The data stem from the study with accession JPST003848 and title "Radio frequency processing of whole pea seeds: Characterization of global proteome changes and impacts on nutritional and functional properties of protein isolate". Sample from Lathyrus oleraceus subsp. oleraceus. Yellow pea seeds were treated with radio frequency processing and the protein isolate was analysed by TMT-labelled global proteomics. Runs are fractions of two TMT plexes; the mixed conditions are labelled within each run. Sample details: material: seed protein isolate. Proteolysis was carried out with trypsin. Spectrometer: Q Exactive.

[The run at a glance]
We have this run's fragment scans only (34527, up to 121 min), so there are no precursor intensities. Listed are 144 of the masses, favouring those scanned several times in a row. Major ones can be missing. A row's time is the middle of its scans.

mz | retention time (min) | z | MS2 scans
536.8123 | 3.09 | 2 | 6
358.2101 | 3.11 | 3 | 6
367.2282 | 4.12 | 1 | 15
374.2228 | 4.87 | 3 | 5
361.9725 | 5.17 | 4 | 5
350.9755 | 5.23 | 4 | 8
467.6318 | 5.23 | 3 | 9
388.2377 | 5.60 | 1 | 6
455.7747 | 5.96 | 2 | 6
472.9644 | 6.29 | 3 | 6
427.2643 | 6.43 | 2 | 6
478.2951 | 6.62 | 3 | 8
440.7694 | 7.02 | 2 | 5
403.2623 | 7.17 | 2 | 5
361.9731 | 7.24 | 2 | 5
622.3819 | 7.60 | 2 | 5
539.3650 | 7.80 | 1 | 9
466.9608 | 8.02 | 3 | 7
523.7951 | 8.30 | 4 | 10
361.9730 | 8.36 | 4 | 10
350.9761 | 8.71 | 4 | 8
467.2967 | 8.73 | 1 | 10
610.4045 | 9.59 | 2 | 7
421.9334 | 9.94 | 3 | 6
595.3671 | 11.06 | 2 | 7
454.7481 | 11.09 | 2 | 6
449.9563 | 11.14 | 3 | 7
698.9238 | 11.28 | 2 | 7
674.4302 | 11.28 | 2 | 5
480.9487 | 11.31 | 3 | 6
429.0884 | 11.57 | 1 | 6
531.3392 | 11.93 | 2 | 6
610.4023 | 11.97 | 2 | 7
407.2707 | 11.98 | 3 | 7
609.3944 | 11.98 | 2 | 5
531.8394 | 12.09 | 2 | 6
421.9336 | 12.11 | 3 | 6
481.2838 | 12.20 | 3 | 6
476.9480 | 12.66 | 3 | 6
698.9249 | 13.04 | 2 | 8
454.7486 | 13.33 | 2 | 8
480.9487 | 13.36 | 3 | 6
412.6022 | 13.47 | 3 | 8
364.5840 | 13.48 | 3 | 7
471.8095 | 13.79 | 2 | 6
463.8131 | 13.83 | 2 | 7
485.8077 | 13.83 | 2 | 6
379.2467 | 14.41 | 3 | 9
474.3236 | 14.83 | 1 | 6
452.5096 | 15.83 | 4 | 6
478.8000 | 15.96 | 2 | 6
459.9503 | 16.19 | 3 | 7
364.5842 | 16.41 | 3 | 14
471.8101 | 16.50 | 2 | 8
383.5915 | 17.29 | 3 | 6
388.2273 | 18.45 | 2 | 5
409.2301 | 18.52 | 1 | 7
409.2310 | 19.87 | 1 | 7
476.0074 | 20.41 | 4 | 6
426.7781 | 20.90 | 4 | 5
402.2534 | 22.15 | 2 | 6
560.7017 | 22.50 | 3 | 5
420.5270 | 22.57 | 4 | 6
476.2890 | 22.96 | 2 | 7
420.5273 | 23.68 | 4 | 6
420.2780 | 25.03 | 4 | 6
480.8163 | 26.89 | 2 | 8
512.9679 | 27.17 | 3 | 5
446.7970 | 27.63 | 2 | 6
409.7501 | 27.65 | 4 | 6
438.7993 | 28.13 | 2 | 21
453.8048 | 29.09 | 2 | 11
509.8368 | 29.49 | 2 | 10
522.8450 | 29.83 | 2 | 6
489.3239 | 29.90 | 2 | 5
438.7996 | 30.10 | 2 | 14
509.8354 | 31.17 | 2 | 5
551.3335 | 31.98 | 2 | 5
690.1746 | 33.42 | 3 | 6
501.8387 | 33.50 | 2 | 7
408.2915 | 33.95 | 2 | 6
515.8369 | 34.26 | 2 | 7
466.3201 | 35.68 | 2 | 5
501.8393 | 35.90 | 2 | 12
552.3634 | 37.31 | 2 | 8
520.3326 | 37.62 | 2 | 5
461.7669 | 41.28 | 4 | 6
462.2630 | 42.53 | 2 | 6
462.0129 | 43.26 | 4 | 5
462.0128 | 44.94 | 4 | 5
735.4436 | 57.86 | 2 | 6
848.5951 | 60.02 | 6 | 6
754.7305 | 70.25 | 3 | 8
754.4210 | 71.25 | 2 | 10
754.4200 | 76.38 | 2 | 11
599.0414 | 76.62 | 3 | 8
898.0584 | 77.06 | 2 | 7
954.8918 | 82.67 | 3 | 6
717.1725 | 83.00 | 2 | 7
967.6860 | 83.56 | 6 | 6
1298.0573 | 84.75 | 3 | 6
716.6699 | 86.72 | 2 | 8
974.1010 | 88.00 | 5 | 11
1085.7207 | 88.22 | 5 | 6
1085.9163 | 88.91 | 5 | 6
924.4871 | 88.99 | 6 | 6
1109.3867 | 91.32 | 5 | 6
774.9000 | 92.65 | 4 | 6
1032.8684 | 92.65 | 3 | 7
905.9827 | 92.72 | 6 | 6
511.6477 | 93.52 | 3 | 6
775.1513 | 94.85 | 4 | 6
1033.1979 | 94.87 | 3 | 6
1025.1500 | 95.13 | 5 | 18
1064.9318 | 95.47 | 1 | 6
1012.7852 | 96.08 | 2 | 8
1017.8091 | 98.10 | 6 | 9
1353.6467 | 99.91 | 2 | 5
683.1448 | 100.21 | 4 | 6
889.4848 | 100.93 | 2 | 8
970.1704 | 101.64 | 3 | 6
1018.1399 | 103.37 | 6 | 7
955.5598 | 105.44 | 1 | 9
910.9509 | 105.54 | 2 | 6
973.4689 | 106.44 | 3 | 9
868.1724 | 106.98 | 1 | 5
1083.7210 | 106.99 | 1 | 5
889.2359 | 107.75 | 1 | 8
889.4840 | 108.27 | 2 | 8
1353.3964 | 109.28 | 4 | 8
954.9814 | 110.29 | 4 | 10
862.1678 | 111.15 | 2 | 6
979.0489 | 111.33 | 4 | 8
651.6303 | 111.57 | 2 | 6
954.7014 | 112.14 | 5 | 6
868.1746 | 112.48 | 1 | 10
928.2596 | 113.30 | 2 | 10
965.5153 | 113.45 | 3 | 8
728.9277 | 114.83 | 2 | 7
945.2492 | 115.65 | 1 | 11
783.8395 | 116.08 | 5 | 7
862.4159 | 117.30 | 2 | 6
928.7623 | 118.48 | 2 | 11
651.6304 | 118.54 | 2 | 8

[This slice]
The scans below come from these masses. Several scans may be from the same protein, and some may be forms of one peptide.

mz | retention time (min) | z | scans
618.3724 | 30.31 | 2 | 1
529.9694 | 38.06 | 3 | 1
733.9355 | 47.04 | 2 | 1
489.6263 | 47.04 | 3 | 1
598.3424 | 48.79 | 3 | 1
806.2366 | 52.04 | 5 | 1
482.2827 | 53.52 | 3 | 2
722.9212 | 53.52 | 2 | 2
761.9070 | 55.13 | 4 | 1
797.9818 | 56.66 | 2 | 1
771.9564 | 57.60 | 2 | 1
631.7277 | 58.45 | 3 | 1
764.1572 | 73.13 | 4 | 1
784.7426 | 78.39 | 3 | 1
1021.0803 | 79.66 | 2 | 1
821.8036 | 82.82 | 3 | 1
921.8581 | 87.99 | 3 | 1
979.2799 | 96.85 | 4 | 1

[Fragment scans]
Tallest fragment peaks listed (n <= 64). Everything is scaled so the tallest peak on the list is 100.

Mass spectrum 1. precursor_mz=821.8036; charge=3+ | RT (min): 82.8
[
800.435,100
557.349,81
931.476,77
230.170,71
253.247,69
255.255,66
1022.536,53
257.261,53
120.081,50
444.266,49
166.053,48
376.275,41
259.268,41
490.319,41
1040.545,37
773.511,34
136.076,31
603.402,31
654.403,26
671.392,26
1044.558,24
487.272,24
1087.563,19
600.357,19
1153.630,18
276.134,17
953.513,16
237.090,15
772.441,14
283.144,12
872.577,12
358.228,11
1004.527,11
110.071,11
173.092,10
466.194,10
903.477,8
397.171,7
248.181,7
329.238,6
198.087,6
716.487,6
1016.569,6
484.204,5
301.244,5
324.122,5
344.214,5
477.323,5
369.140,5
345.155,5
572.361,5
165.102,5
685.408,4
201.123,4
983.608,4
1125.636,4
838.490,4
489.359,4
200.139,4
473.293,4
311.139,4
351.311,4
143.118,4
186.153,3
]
Hits: {"[+229.1629]-VDLPPSDSIYFQVGIINK[+229.1629]": "firm, 99%"}
Source protein: Uncharacterized protein (KIW84_071865, A0A9D4VK59)
Ions assigned:
y(1) +K[+229.1629]	376.275
y(2) +N	490.319
y(3) +I	603.402
y(4) +I	716.487
y(5) +G	773.511
y(6) +V	872.577
b(1) +[+229.1629]-V	329.238
b(2) +D	444.266
b(3) +L	557.349
b(4) +P	654.403
b(6) +PS	838.490
b(7) +D	953.513
b(8) +S	1040.545
b(9) +I	1153.630
y(2)-NH3	473.293
y(7)-NH3	983.608
b(8)-H2O	1022.536
a(1)	301.244
a(9)	1125.636
int(PPSD)	397.171
int(PPSDS)	484.204
immonium F	120.081
immonium Y	136.076
intact tag	230.170

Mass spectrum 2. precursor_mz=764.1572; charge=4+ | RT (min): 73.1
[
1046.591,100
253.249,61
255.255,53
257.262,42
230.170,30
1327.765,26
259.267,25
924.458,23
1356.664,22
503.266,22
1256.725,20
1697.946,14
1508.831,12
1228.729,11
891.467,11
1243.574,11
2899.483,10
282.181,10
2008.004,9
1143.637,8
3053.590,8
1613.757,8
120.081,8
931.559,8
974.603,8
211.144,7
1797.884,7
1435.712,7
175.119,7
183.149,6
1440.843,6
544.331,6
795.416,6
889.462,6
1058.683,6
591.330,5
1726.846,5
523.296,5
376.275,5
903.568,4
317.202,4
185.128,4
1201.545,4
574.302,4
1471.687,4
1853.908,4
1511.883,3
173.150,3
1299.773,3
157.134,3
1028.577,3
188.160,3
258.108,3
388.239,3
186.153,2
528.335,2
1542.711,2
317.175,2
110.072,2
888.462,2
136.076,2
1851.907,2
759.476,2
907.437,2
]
Hits: {"[+229.1629]-SADAK[+229.1629]DPLALAADLGFDENC[+45.9877]K[+229.1629]R": "good, 90%"}
Source protein: Glucose and ribitol dehydrogenase (KIW84_064039, A0A9D5A5M3)
Ions assigned:
y(1) +R	175.119
y(4) +NC[+45.9877]K[+229.1629]	795.416
y(5) +E	924.458
y(8) +GFD	1243.574
y(9) +L	1356.664
y(10) +D	1471.687
y(11) +A	1542.711
y(12) +A	1613.757
y(13) +L	1726.846
y(14) +A	1797.884
y(16) +PL	2008.004
y(20) 3+	889.462
b(1) +[+229.1629]-S	317.202
b(2) +A	388.239
b(3) +D	503.266
b(4) +A	574.302
b(5) +K[+229.1629]	931.559
b(6) +D	1046.591
b(7) +P	1143.637
b(8) +L	1256.725
b(9) +A	1327.765
b(10) +L	1440.843
b(11) +A	1511.883
b(13) +AD	1697.946
y(5)-NH3	907.437
b(6)-H2O	1028.577
a(5)	903.568
a(8)	1228.729
a(9)	1299.773
prec	3053.590
int(LA-CO)	157.134
int(PL-CO)	183.149
int(LA)	185.128
int(PL)	211.144
int(ADA)	258.108
int(PLA)	282.181
int(DAK[+229.1629])	544.331
immonium F	120.081
intact tag	230.170

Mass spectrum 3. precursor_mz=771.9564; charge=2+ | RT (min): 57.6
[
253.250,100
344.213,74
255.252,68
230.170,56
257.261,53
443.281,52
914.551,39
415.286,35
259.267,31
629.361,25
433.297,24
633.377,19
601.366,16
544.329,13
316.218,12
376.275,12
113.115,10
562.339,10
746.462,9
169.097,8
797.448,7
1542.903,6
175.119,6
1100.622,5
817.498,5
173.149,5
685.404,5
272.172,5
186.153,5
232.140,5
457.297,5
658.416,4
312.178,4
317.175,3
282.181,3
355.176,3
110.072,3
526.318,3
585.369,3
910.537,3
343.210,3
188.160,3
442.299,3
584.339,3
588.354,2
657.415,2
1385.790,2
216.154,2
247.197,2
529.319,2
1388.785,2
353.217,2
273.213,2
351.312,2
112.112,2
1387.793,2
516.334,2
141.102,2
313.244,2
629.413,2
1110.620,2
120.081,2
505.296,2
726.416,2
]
Hits: {"[+229.1629]-NVWPAIAEGK[+229.1629]": "firm, 99%"}
Source protein: Enoyl reductase (ER) domain-containing protein (KIW84_015518, A0A9D5BR15)
Ions assigned:
y(1) +K[+229.1629]	376.275
y(2) +G	433.297
y(3) +E	562.339
y(4) +A	633.377
y(5) +I	746.462
y(6) +A	817.498
y(7) +P	914.551
y(8) +W	1100.622
b(1) +[+229.1629]-N	344.213
b(2) +V	443.281
b(3) +W	629.361
b(4) +P	726.416
b(5) +A	797.448
b(6) +I	910.537
b(8) +AE	1110.620
y(3)-H2O	544.329
a(1)	316.218
a(2)	415.286
a(3)	601.366
prec	1542.903
int(PA-CO)	141.102
int(PA)	169.097
int(PAI)	282.181
int(PAIA)	353.217
int(WPA)	355.176
intact tag	230.170

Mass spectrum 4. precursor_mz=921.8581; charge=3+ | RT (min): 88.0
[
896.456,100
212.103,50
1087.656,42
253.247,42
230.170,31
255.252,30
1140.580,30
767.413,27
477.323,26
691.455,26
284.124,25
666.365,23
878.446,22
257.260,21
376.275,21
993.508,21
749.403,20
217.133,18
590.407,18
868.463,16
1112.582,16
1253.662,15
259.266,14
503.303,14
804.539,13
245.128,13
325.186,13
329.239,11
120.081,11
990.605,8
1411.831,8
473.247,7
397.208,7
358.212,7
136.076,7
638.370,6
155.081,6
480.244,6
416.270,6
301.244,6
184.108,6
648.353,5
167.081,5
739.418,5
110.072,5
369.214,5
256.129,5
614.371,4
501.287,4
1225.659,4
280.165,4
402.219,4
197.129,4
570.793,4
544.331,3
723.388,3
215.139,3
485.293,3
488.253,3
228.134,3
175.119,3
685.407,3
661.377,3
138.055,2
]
Hits: {"[+229.1629]-VSSYTEPFLVPNLPGEITLTK[+229.1629]": "firm, 99%"}
Source protein: Glycosyltransferase (KIW84_073258, A0A9D4ZWD0)
Ions assigned:
y(1) +K[+229.1629]	376.275
y(2) +T	477.323
y(3) +L	590.407
y(4) +T	691.455
y(5) +I	804.539
y(7) +GE	990.605
y(8) +P	1087.656
y(8) 2+	544.331
y(11) +PNL	1411.831
b(1) +[+229.1629]-V	329.239
b(2) +S	416.270
b(3) +S	503.303
b(4) +Y	666.365
b(5) +T	767.413
b(6) +E	896.456
b(7) +P	993.508
b(8) +F	1140.580
b(9) +L	1253.662
b(3)-H2O	485.293
b(4)-H2O	648.353
b(5)-H2O	749.403
b(6)-H2O	878.446
a(1)	301.244
a(4)	638.370
a(5)	739.418
a(6)	868.463
a(8)	1112.582
a(9)	1225.659
int(PG)	155.081
int(PN-CO)	184.108
int(VP)	197.129
int(PN)	212.103
int(IT)	215.139
int(PF-CO)	217.133
int(NL)	228.134
int(PF)	245.128
int(PGE)	284.124
int(PNL)	325.186
int(PFL)	358.212
int(LPGE)	397.208
immonium F	120.081
immonium Y	136.076
intact tag	230.170

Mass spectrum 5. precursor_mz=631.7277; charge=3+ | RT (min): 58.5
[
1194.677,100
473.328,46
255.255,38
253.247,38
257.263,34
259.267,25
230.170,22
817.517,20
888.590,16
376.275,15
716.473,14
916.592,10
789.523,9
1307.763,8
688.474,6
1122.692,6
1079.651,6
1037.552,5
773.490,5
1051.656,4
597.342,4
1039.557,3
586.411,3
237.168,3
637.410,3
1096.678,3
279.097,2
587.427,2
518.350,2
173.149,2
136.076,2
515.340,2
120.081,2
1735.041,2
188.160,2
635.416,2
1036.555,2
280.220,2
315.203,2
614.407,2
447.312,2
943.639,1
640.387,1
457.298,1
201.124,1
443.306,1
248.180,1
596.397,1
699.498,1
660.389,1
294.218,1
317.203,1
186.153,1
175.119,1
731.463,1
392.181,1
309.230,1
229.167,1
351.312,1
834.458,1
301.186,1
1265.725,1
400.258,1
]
Hits: {"[+229.1629]-K[+229.1629]ETVYDLLPK[+229.1629]": "firm, 99%"}
Source protein: Uncharacterized protein (KIW84_071865, A0A9D4VK59)
Ions assigned:
y(1) +K[+229.1629]	376.275
y(2) +P	473.328
y(2) 2+	237.168
y(3) +L	586.411
y(4) +L	699.498
b(1) +[+229.1629]-K[+229.1629]	587.427
b(1) 2+	294.218
b(2) +E	716.473
b(3) +T	817.517
b(4) +V	916.592
b(5) +Y	1079.651
b(6) +D	1194.677
b(7) +L	1307.763
b(3)-H2O 2+	400.258
a(2)	688.474
a(3)	789.523
a(4)	888.590
a(5)	1051.656
int(TV)	201.124
int(YD)	279.097
int(YDL)	392.181
immonium Y	136.076
intact tag	230.170

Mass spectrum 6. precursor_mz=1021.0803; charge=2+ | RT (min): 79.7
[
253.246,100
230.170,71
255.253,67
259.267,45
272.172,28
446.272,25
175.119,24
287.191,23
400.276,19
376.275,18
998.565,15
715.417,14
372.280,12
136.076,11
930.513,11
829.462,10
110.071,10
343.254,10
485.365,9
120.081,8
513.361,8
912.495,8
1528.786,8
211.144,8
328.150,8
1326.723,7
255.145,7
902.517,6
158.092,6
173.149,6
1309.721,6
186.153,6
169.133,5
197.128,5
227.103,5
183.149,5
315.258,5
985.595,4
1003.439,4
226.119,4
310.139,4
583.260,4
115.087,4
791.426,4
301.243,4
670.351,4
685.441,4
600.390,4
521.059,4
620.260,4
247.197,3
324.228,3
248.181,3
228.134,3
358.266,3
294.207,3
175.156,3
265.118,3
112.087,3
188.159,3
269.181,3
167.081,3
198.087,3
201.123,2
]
Hits: {"[+229.1629]-GLLSDNTLPLLNDSALR": "firm, 99%"}
Source protein: SAM domain-containing protein (KIW84_052208, A0A9D4WM32)
Ions assigned:
y(1) +R	175.119
y(4) +SAL	446.272
y(9)	998.565
y(12) +NTL	1326.723
y(14) +SD	1528.786
b(1) +[+229.1629]-G	287.191
b(2) +L	400.276
b(3) +L	513.361
b(4) +S	600.390
b(5) +D	715.417
b(6) +N	829.462
b(7) +T	930.513
y(1)-NH3	158.092
y(12)-NH3	1309.721
b(7)-H2O	912.495
a(2)	372.280
a(3)	485.365
a(7)	902.517
int(LPL)	324.228
immonium R-NH3	112.087
intact tag	230.170

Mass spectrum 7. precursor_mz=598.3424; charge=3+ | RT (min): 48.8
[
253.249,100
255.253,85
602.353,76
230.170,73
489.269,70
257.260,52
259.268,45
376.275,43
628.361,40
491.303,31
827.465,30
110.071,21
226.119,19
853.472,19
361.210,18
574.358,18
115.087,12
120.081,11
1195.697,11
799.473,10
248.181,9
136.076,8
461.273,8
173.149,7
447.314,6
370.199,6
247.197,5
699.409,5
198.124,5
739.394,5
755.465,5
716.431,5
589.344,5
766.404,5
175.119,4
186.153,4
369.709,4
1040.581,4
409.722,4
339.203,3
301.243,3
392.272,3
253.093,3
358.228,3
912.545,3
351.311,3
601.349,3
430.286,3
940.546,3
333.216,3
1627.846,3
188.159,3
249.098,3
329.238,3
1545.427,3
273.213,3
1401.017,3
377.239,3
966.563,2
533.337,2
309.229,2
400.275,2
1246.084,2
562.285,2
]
Hits: {"[+229.1629]-MQLPQLPQHDK[+229.1629]": "firm, 99%"}
Source protein: Glycosyltransferase (KIW84_073258, A0A9D4ZWD0)
Ions assigned:
y(1) +K[+229.1629]	376.275
y(2) +D	491.303
y(3) +H	628.361
y(5) +PQ	853.472
y(6) +L	966.563
b(1) +[+229.1629]-M	361.210
b(2) +Q	489.269
b(3) +L	602.353
b(4) +P	699.409
b(5) +Q	827.465
b(6) +L	940.546
y(4)-NH3	739.394
y(4)-H2O 2+	369.709
y(4)-NH3 2+	370.199
a(1)	333.216
a(2)	461.273
a(3)	574.358
a(5)	799.473
int(PQ-CO)	198.124
int(PQ)	226.119
int(HD)	253.093
int(QLP)	339.203
immonium H	110.071
intact tag	230.170

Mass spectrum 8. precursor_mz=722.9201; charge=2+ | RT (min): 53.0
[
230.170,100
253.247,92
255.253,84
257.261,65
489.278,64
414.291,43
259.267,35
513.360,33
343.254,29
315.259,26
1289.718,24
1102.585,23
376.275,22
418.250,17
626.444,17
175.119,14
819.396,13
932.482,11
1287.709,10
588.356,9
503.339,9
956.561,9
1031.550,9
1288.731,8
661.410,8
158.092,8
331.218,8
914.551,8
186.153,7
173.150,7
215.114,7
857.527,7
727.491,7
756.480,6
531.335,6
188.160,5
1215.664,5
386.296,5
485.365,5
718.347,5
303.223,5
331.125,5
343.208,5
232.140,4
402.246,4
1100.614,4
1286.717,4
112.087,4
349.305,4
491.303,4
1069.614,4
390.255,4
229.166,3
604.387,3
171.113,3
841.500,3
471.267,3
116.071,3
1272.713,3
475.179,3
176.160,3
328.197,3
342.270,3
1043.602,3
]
Hits: {"[+229.1629]-IAVITGGDSGIGR": "firm, 99%"}
Source protein: Glucose and ribitol dehydrogenase (KIW84_064039, A0A9D5A5M3)
Ions assigned:
y(1) +R	175.119
y(2) +G	232.140
y(4) +GI	402.246
y(5) +S	489.278
y(8) +GGD	718.347
y(9) +T	819.396
y(10) +I	932.482
y(11) +V	1031.550
y(12) +A	1102.585
b(1) +[+229.1629]-I	343.254
b(2) +A	414.291
b(3) +V	513.360
b(4) +I	626.444
b(5) +T	727.491
b(8) +GGD	956.561
b(9) +S	1043.602
b(10) +G	1100.614
y(1)-NH3	158.092
y(2)-NH3	215.114
y(3)-NH3	328.197
y(5)-H2O	471.267
a(1)	315.259
a(2)	386.296
a(3)	485.365
int(TGGD)	331.125
immonium R-NH3	112.087
intact tag	230.170

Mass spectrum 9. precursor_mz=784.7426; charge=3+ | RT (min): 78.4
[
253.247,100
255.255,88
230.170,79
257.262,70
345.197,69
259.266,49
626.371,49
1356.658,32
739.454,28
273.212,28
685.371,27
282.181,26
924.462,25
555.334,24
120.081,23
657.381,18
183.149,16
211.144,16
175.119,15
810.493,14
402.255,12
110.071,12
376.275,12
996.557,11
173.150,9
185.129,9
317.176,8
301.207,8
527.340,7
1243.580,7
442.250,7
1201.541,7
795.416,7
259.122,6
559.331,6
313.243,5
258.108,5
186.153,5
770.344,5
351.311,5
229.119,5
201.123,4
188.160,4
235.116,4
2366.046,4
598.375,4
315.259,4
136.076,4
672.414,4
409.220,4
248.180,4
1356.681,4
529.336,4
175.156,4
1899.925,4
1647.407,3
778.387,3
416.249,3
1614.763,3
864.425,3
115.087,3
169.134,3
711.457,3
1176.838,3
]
Compared with scan 2, this peptide measures about 701.39 Da lighter. Recurring here: scan 2's y(1), y(4), y(5), y(8) and y(9). Moved by the same mass: that scan's b(6) to 345.197 (b(1) here), b(7) to 442.250 (b(2) here), b(8) to 555.334 (b(3) here), b(9) to 626.371 (b(4) here), b(10) to 739.454 (b(5) here).
Hits: {"[+229.1629]-DPLALAADLGFDENC[+45.9877]K[+229.1629]R": "good, 90%"}
Source protein: Glucose and ribitol dehydrogenase (KIW84_064039, A0A9D5A5M3)
Ions assigned:
y(1) +R	175.119
y(4) +NC[+45.9877]K[+229.1629]	795.416
y(5) +E	924.462
y(8) +GFD	1243.580
y(9) +L	1356.658
b(1) +[+229.1629]-D	345.197
b(2) +P	442.250
b(3) +L	555.334
b(4) +A	626.371
b(5) +L	739.454
b(6) +A	810.493
b(8) +AD	996.557
y(4)-NH3	778.387
a(3)	527.340
a(4)	598.375
a(5)	711.457
int(AAD)	258.108
int(PLA)	282.181
immonium F	120.081
intact tag	230.170

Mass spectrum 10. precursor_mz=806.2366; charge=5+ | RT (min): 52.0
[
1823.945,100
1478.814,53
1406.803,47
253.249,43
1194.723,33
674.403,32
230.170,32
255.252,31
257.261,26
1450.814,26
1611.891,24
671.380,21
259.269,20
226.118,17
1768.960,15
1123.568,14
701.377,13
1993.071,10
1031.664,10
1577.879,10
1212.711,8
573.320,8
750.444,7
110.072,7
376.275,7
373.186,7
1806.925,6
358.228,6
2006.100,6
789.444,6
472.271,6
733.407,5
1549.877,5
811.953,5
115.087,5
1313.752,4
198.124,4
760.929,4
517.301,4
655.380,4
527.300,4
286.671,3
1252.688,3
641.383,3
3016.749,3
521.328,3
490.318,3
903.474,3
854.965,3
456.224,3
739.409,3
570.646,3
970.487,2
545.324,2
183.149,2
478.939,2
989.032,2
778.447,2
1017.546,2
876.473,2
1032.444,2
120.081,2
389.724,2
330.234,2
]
Hits: {"[+229.1629]-QNTQPGK[+229.1629]EHVMDPLPQFTNPDYK[+229.1629]PSNK[+229.1629]": "firm, 99%"}
Source protein: Glucose and ribitol dehydrogenase (KIW84_064039, A0A9D5A5M3)
Ions assigned:
y(1) +K[+229.1629]	376.275
y(2) +N	490.318
y(4) +PS	674.403
y(5) +K[+229.1629]	1031.664
y(6) +Y	1194.723
y(7) 2+ +D	655.380
y(8) +P	1406.803
y(9) 2+ +N	760.929
y(11) +FT	1768.960
b(1) +[+229.1629]-Q	358.228
b(2) +N	472.271
b(3) +T	573.320
b(4) +Q	701.377
b(7) +PGK[+229.1629]	1212.711
b(8) 2+ +E	671.380
b(9) +H	1478.814
b(10) +V	1577.879
b(10) 2+	789.444
b(11) 2+ +M	854.965
b(12) +D	1823.945
b(14) 2+ +PL	1017.546
y(11)-NH3 2+	876.473
y(13)-NH3 2+	989.032
b(12)-NH3	1806.925
b(12)-H2O 2+	903.474
a(1)	330.234
a(3)	545.324
a(9)	1450.814
a(10)	1549.877
int(QP-CO)	198.124
int(QP)	226.118
int(PQF)	373.186
int(YK[+229.1629])	521.328
int(PGK[+229.1629]E)	641.383
int(PDYK[+229.1629])	733.407
immonium H	110.072
immonium F	120.081
intact tag	230.170

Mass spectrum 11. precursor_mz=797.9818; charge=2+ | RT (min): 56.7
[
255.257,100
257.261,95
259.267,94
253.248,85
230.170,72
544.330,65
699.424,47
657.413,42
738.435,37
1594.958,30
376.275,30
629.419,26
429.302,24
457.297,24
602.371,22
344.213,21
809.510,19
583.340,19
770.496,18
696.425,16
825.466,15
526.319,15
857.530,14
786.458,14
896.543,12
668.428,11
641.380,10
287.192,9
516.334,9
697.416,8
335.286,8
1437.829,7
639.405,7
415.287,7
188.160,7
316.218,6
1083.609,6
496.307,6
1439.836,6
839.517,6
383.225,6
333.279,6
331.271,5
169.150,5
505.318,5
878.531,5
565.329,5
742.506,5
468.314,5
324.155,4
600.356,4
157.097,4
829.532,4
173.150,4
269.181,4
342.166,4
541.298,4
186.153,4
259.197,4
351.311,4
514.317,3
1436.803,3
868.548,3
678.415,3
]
Hits: unknown

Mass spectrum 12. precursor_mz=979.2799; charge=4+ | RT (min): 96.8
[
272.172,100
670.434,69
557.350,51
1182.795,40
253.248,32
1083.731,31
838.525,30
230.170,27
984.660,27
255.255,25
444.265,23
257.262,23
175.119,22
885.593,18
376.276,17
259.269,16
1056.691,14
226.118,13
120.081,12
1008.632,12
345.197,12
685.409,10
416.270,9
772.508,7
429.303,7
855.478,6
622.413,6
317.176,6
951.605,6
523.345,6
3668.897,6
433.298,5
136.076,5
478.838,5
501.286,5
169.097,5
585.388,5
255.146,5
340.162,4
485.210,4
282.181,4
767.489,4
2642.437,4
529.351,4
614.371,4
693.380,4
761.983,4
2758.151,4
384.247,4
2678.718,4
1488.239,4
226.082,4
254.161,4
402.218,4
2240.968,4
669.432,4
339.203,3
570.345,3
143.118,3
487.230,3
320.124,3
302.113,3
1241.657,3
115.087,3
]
Hits: {"[+229.1629]-DVILPALGLNQGTEWDFGVFSGLEGVEK[+229.1629]PDPR": "good, 90%"}
Source protein: Haloacid dehalogenase-like hydrolase domain-containing protein 3 (KIW84_014187, A0A9D5BM27)
Ions assigned:
y(1) +R	175.119
y(2) +P	272.172
b(1) +[+229.1629]-D	345.197
b(2) +V	444.265
b(3) +I	557.350
b(4) +L	670.434
b(5) +P	767.489
b(6) +A	838.525
b(7) +L	951.605
b(8) +G	1008.632
y(2)-H2O	254.161
y(2)-NH3	255.146
a(2)	416.270
a(3)	529.351
int(PA)	169.097
int(LPA)	282.181
int(WD)	302.113
int(DFG)	320.124
int(PALG)	339.203
int(K[+229.1629]PD)	570.345
immonium F	120.081
intact tag	230.170

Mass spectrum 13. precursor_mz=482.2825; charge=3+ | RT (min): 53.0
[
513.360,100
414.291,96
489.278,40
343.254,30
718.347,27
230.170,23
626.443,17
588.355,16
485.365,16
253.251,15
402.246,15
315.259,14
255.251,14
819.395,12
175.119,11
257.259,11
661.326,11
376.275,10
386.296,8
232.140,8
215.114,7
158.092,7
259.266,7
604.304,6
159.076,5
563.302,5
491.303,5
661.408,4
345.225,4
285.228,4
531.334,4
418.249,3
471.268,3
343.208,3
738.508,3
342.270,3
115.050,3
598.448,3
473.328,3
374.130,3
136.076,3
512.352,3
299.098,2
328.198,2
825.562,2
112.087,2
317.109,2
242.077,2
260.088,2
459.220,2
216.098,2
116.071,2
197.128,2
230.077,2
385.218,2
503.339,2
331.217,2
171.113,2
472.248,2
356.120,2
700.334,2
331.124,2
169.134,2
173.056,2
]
The same neutral mass as scan 8, at another charge and at about the same time. The peaks in common include that scan's b(3), b(4), y(1), y(2), y(4), y(5), y(8) and y(9).
Hits: {"[+229.1629]-IAVITGGDSGIGR": "firm, 99%"}
Source protein: Glucose and ribitol dehydrogenase (KIW84_064039, A0A9D5A5M3)
Ions assigned:
y(1) +R	175.119
y(2) +G	232.140
y(3) +I	345.225
y(4) +G	402.246
y(5) +S	489.278
y(6) +D	604.304
y(7) +G	661.326
y(8) +G	718.347
y(9) +T	819.395
b(1) +[+229.1629]-I	343.254
b(2) +A	414.291
b(3) +V	513.360
b(4) +I	626.443
y(1)-NH3	158.092
y(2)-NH3	215.114
y(3)-NH3	328.198
y(4)-NH3	385.218
y(5)-H2O	471.268
y(5)-NH3	472.248
y(8)-H2O	700.334
a(1)	315.259
a(2)	386.296
a(3)	485.365
a(4)	598.448
int(GG)	115.050
int(TG)	159.076
int(AV)	171.113
int(GD)	173.056
int(TGG)	216.098
int(GGD)	230.077
int(GDS-H2O)	242.077
int(GDS)	260.088
int(GGDS)	317.109
int(TGGD)	331.124
immonium R-NH3	112.087
intact tag	230.170

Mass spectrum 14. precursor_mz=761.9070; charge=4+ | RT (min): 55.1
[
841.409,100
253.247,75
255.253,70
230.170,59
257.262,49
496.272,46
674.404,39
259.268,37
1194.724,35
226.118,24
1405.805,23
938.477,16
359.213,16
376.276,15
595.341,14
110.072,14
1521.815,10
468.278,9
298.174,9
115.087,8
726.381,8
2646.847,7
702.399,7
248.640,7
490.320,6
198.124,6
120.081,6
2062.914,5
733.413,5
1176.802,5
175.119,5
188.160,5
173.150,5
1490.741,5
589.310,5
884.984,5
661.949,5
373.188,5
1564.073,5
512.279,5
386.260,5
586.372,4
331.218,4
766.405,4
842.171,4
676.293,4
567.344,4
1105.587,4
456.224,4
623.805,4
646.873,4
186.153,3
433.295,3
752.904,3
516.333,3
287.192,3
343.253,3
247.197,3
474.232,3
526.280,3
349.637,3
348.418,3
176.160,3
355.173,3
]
Compared with scan 10, the neutral mass is about 982.55 Da lighter. The peaks in common include scan 10's y(1), y(2), y(4) and y(6). Moved by the same mass, divided by the ion's charge: that scan's b(9) to 496.272 (b(2) here), b(10) to 595.341 (b(3) here), b(10) 2+ to 298.174 (b(3) 2+ here), b(12) to 841.409 (b(5) here), b(14) 2+ to 526.280 (b(7) 2+ here).
Hits: {"[+229.1629]-EHVMDPLPQFTNPDYK[+229.1629]PSNK[+229.1629]": "firm, 99%"}
Source protein: Glucose and ribitol dehydrogenase (KIW84_064039, A0A9D5A5M3)
Ions assigned:
y(1) +K[+229.1629]	376.276
y(2) +N	490.320
y(4) +PS	674.404
y(5) 2+ +K[+229.1629]	516.333
y(6) +Y	1194.724
y(11) 2+	884.984
b(1) +[+229.1629]-E	359.213
b(2) +H	496.272
b(2) 2+	248.640
b(3) +V	595.341
b(3) 2+	298.174
b(4) +M	726.381
b(5) +D	841.409
b(7) 2+ +PL	526.280
a(1)	331.218
a(2)	468.278
a(3)	567.344
int(PQ-CO)	198.124
int(PQ)	226.118
int(PQF)	373.188
int(PQFT)	474.232
int(PDYK[+229.1629])	733.413
immonium H	110.072
immonium F	120.081
intact tag	230.170

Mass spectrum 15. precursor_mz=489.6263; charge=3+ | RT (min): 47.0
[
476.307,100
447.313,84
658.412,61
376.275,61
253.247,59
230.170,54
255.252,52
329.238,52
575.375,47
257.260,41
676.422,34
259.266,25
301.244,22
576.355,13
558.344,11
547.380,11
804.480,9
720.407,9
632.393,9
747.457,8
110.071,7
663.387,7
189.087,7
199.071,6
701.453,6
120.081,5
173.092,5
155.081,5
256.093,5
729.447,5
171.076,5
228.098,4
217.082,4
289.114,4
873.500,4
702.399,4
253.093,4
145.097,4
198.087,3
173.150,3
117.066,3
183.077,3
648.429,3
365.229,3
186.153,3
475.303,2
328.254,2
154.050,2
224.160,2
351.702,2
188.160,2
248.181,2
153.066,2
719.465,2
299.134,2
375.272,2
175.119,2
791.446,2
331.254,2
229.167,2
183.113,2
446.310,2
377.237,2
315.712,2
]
Hits: {"[+229.1629]-VFVTAGSEAK[+229.1629]": "firm, 99%"}
Source protein: Enoyl reductase (ER) domain-containing protein (KIW84_015518, A0A9D5BR15)
Ions assigned:
y(1) +K[+229.1629]	376.275
y(2) +A	447.313
y(2) 2+	224.160
y(3) +E	576.355
y(4) +S	663.387
y(5) +G	720.407
y(6) +A	791.446
b(1) +[+229.1629]-V	329.238
b(2) +F	476.307
b(3) +V	575.375
b(4) +T	676.422
b(5) +A	747.457
b(6) +G	804.480
y(3)-H2O	558.344
y(5)-H2O	702.399
y(5)-H2O 2+	351.702
b(4)-H2O	658.412
b(5)-H2O	729.447
b(7)-H2O	873.500
a(1)	301.244
a(3)	547.380
a(4)	648.429
a(5)	719.465
int(TA-CO)	145.097
int(TA-H2O)	155.081
int(TA)	173.092
int(SE-CO)	189.087
int(SE-H2O)	199.071
int(SE)	217.082
immonium F	120.081
intact tag	230.170

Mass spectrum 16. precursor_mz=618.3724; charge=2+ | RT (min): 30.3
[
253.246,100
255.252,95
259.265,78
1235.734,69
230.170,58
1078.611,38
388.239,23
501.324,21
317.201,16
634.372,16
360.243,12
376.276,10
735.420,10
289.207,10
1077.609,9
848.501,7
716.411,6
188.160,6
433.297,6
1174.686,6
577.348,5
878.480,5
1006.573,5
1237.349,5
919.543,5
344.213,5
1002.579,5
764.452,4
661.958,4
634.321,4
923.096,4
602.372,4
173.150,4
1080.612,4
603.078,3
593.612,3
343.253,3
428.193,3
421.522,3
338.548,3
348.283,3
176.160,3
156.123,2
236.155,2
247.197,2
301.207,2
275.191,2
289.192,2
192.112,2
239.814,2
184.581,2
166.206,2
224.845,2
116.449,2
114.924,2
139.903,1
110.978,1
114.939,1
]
Hits: {"[+229.1629]-SALTGGSGK[+229.1629]": "firm, 99%"}
Source protein: Legumain prodomain domain-containing protein (KIW84_060546, A0A9D4W1Q7)
Ions assigned:
y(1) +K[+229.1629]	376.276
y(2) +G	433.297
y(4) +GS	577.348
y(5) +G	634.372
y(6) +T	735.420
y(7) +L	848.501
y(8) +A	919.543
b(1) +[+229.1629]-S	317.201
b(2) +A	388.239
b(3) +L	501.324
b(4) +T	602.372
b(6) +GG	716.411
a(1)	289.207
a(2)	360.243
prec	1235.734
intact tag	230.170

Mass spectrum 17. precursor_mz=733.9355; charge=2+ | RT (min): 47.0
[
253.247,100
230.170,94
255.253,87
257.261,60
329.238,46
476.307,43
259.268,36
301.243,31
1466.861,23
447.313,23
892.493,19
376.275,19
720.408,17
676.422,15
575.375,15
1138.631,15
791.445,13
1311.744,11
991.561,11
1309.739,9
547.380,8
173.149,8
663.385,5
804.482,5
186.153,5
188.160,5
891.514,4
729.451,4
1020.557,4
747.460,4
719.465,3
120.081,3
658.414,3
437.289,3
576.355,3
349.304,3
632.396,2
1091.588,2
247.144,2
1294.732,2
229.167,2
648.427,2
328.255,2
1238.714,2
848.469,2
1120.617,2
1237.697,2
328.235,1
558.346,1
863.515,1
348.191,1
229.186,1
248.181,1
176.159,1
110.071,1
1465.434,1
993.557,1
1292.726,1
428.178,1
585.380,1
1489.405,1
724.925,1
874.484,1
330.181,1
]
The same neutral mass as scan 15, in a different charge state and at about the same time. Shared peaks include that scan's b(5), b(6), y(1), y(2), y(3), y(4), y(5) and y(6).
Hits: {"[+229.1629]-VFVTAGSEAK[+229.1629]": "firm, 99%"}
Source protein: Enoyl reductase (ER) domain-containing protein (KIW84_015518, A0A9D5BR15)
Ions assigned:
y(1) +K[+229.1629]	376.275
y(2) +A	447.313
y(3) +E	576.355
y(4) +S	663.385
y(5) +G	720.408
y(6) +A	791.445
y(7) +T	892.493
y(8) +V	991.561
y(9) +F	1138.631
b(1) +[+229.1629]-V	329.238
b(2) +F	476.307
b(3) +V	575.375
b(4) +T	676.422
b(5) +A	747.460
b(6) +G	804.482
b(7) +S	891.514
b(8) +E	1020.557
b(9) +A	1091.588
y(3)-H2O	558.346
y(7)-H2O	874.484
y(9)-H2O	1120.617
b(4)-H2O	658.414
b(5)-H2O	729.451
a(1)	301.243
a(3)	547.380
a(4)	648.427
a(5)	719.465
a(7)	863.515
prec-H2O 2+	724.925
prec	1466.861
int(FVT-H2O)	330.181
int(FVT)	348.191
immonium F	120.081
intact tag	230.170

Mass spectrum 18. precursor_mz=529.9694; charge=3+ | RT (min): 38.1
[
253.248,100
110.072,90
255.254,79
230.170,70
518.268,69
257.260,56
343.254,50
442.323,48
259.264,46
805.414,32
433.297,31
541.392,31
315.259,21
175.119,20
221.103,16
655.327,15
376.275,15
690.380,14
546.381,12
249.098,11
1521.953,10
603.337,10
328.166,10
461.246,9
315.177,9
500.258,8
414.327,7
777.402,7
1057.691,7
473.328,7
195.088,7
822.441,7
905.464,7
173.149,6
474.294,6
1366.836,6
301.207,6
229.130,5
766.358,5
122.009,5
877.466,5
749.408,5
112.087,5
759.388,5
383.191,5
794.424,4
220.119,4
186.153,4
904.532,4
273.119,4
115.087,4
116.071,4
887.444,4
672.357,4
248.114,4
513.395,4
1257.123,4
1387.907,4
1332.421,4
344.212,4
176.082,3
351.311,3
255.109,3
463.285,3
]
Hits: {"[+229.1629]-LMESSQHIGK[+229.1629]": "firm, 99%"}
Source protein: Enoyl reductase (ER) domain-containing protein (KIW84_015518, A0A9D5BR15)
Ions assigned:
y(1) +K[+229.1629]	376.275
y(2) +G	433.297
y(3) +I	546.381
b(1) +[+229.1629]-L	343.254
b(2) +M	474.294
b(3) +E	603.337
b(5) +SS	777.402
b(6) +Q	905.464
b(4)-H2O	672.357
b(5)-H2O	759.388
b(6)-H2O	887.444
a(1)	315.259
a(5)	749.408
a(6)	877.466
immonium H	110.072
intact tag	230.170

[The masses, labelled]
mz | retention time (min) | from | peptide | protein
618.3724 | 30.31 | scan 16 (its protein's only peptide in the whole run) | [+229.1629]-SALTGGSGK[+229.1629] | Legumain prodomain domain-containing protein (A0A9D4W1Q7) (rests on one peptide)
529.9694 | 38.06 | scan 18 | [+229.1629]-LMESSQHIGK[+229.1629] | Enoyl reductase (ER) domain-containing protein (A0A9D5BR15)
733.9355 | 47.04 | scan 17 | [+229.1629]-VFVTAGSEAK[+229.1629] | Enoyl reductase (ER) domain-containing protein (A0A9D5BR15)
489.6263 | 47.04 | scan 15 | [+229.1629]-VFVTAGSEAK[+229.1629] | Enoyl reductase (ER) domain-containing protein (A0A9D5BR15)
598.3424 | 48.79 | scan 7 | [+229.1629]-MQLPQLPQHDK[+229.1629] | Glycosyltransferase (A0A9D4ZWD0)
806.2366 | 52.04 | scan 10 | [+229.1629]-QNTQPGK[+229.1629]EHVMDPLPQFTNPDYK[+229.1629]PSNK[+229.1629] | Glucose and ribitol dehydrogenase (A0A9D5A5M3)
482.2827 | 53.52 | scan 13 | [+229.1629]-IAVITGGDSGIGR | Glucose and ribitol dehydrogenase (A0A9D5A5M3)
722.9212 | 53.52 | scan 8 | [+229.1629]-IAVITGGDSGIGR | Glucose and ribitol dehydrogenase (A0A9D5A5M3)
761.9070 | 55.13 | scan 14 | [+229.1629]-EHVMDPLPQFTNPDYK[+229.1629]PSNK[+229.1629] | Glucose and ribitol dehydrogenase (A0A9D5A5M3)
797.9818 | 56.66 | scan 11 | unknown | -
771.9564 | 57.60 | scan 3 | [+229.1629]-NVWPAIAEGK[+229.1629] | Enoyl reductase (ER) domain-containing protein (A0A9D5BR15)
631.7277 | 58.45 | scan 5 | [+229.1629]-K[+229.1629]ETVYDLLPK[+229.1629] | Uncharacterized protein (A0A9D4VK59)
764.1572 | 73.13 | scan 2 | [+229.1629]-SADAK[+229.1629]DPLALAADLGFDENC[+45.9877]K[+229.1629]R | Glucose and ribitol dehydrogenase (A0A9D5A5M3)
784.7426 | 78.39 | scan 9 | [+229.1629]-DPLALAADLGFDENC[+45.9877]K[+229.1629]R | Glucose and ribitol dehydrogenase (A0A9D5A5M3)
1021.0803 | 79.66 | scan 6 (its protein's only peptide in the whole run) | [+229.1629]-GLLSDNTLPLLNDSALR | SAM domain-containing protein (A0A9D4WM32) (rests on one peptide)
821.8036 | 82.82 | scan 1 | [+229.1629]-VDLPPSDSIYFQVGIINK[+229.1629] | Uncharacterized protein (A0A9D4VK59)
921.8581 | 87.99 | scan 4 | [+229.1629]-VSSYTEPFLVPNLPGEITLTK[+229.1629] | Glycosyltransferase (A0A9D4ZWD0)
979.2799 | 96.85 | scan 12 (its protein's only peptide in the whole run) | [+229.1629]-DVILPALGLNQGTEWDFGVFSGLEGVEK[+229.1629]PDPR | Haloacid dehalogenase-like hydrolase domain-containing protein 3 (A0A9D5BM27) (rests on one peptide)

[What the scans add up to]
- Scans 1 and 5: 2 peptides of Uncharacterized protein (KIW84_071865, A0A9D4VK59). These scans cover residues 28-37 and 113-130 of its 172 residues.
- Scans 2, 8, 9, 10, 13 and 14: 5 peptides of Glucose and ribitol dehydrogenase (KIW84_064039, A0A9D5A5M3). These scans cover residues 117-143, 148-160 and 198-219 of its 397 residues.
- Scans 3, 15, 17 and 18: 3 peptides of Enoyl reductase (ER) domain-containing protein (KIW84_015518, A0A9D5BR15). These scans cover residues 186-195, 301-310 and 330-339 of its 344 residues.
- Scans 4 and 7: 2 peptides of Glycosyltransferase (KIW84_073258, A0A9D4ZWD0). These scans cover residues 162-193 of its 481 residues.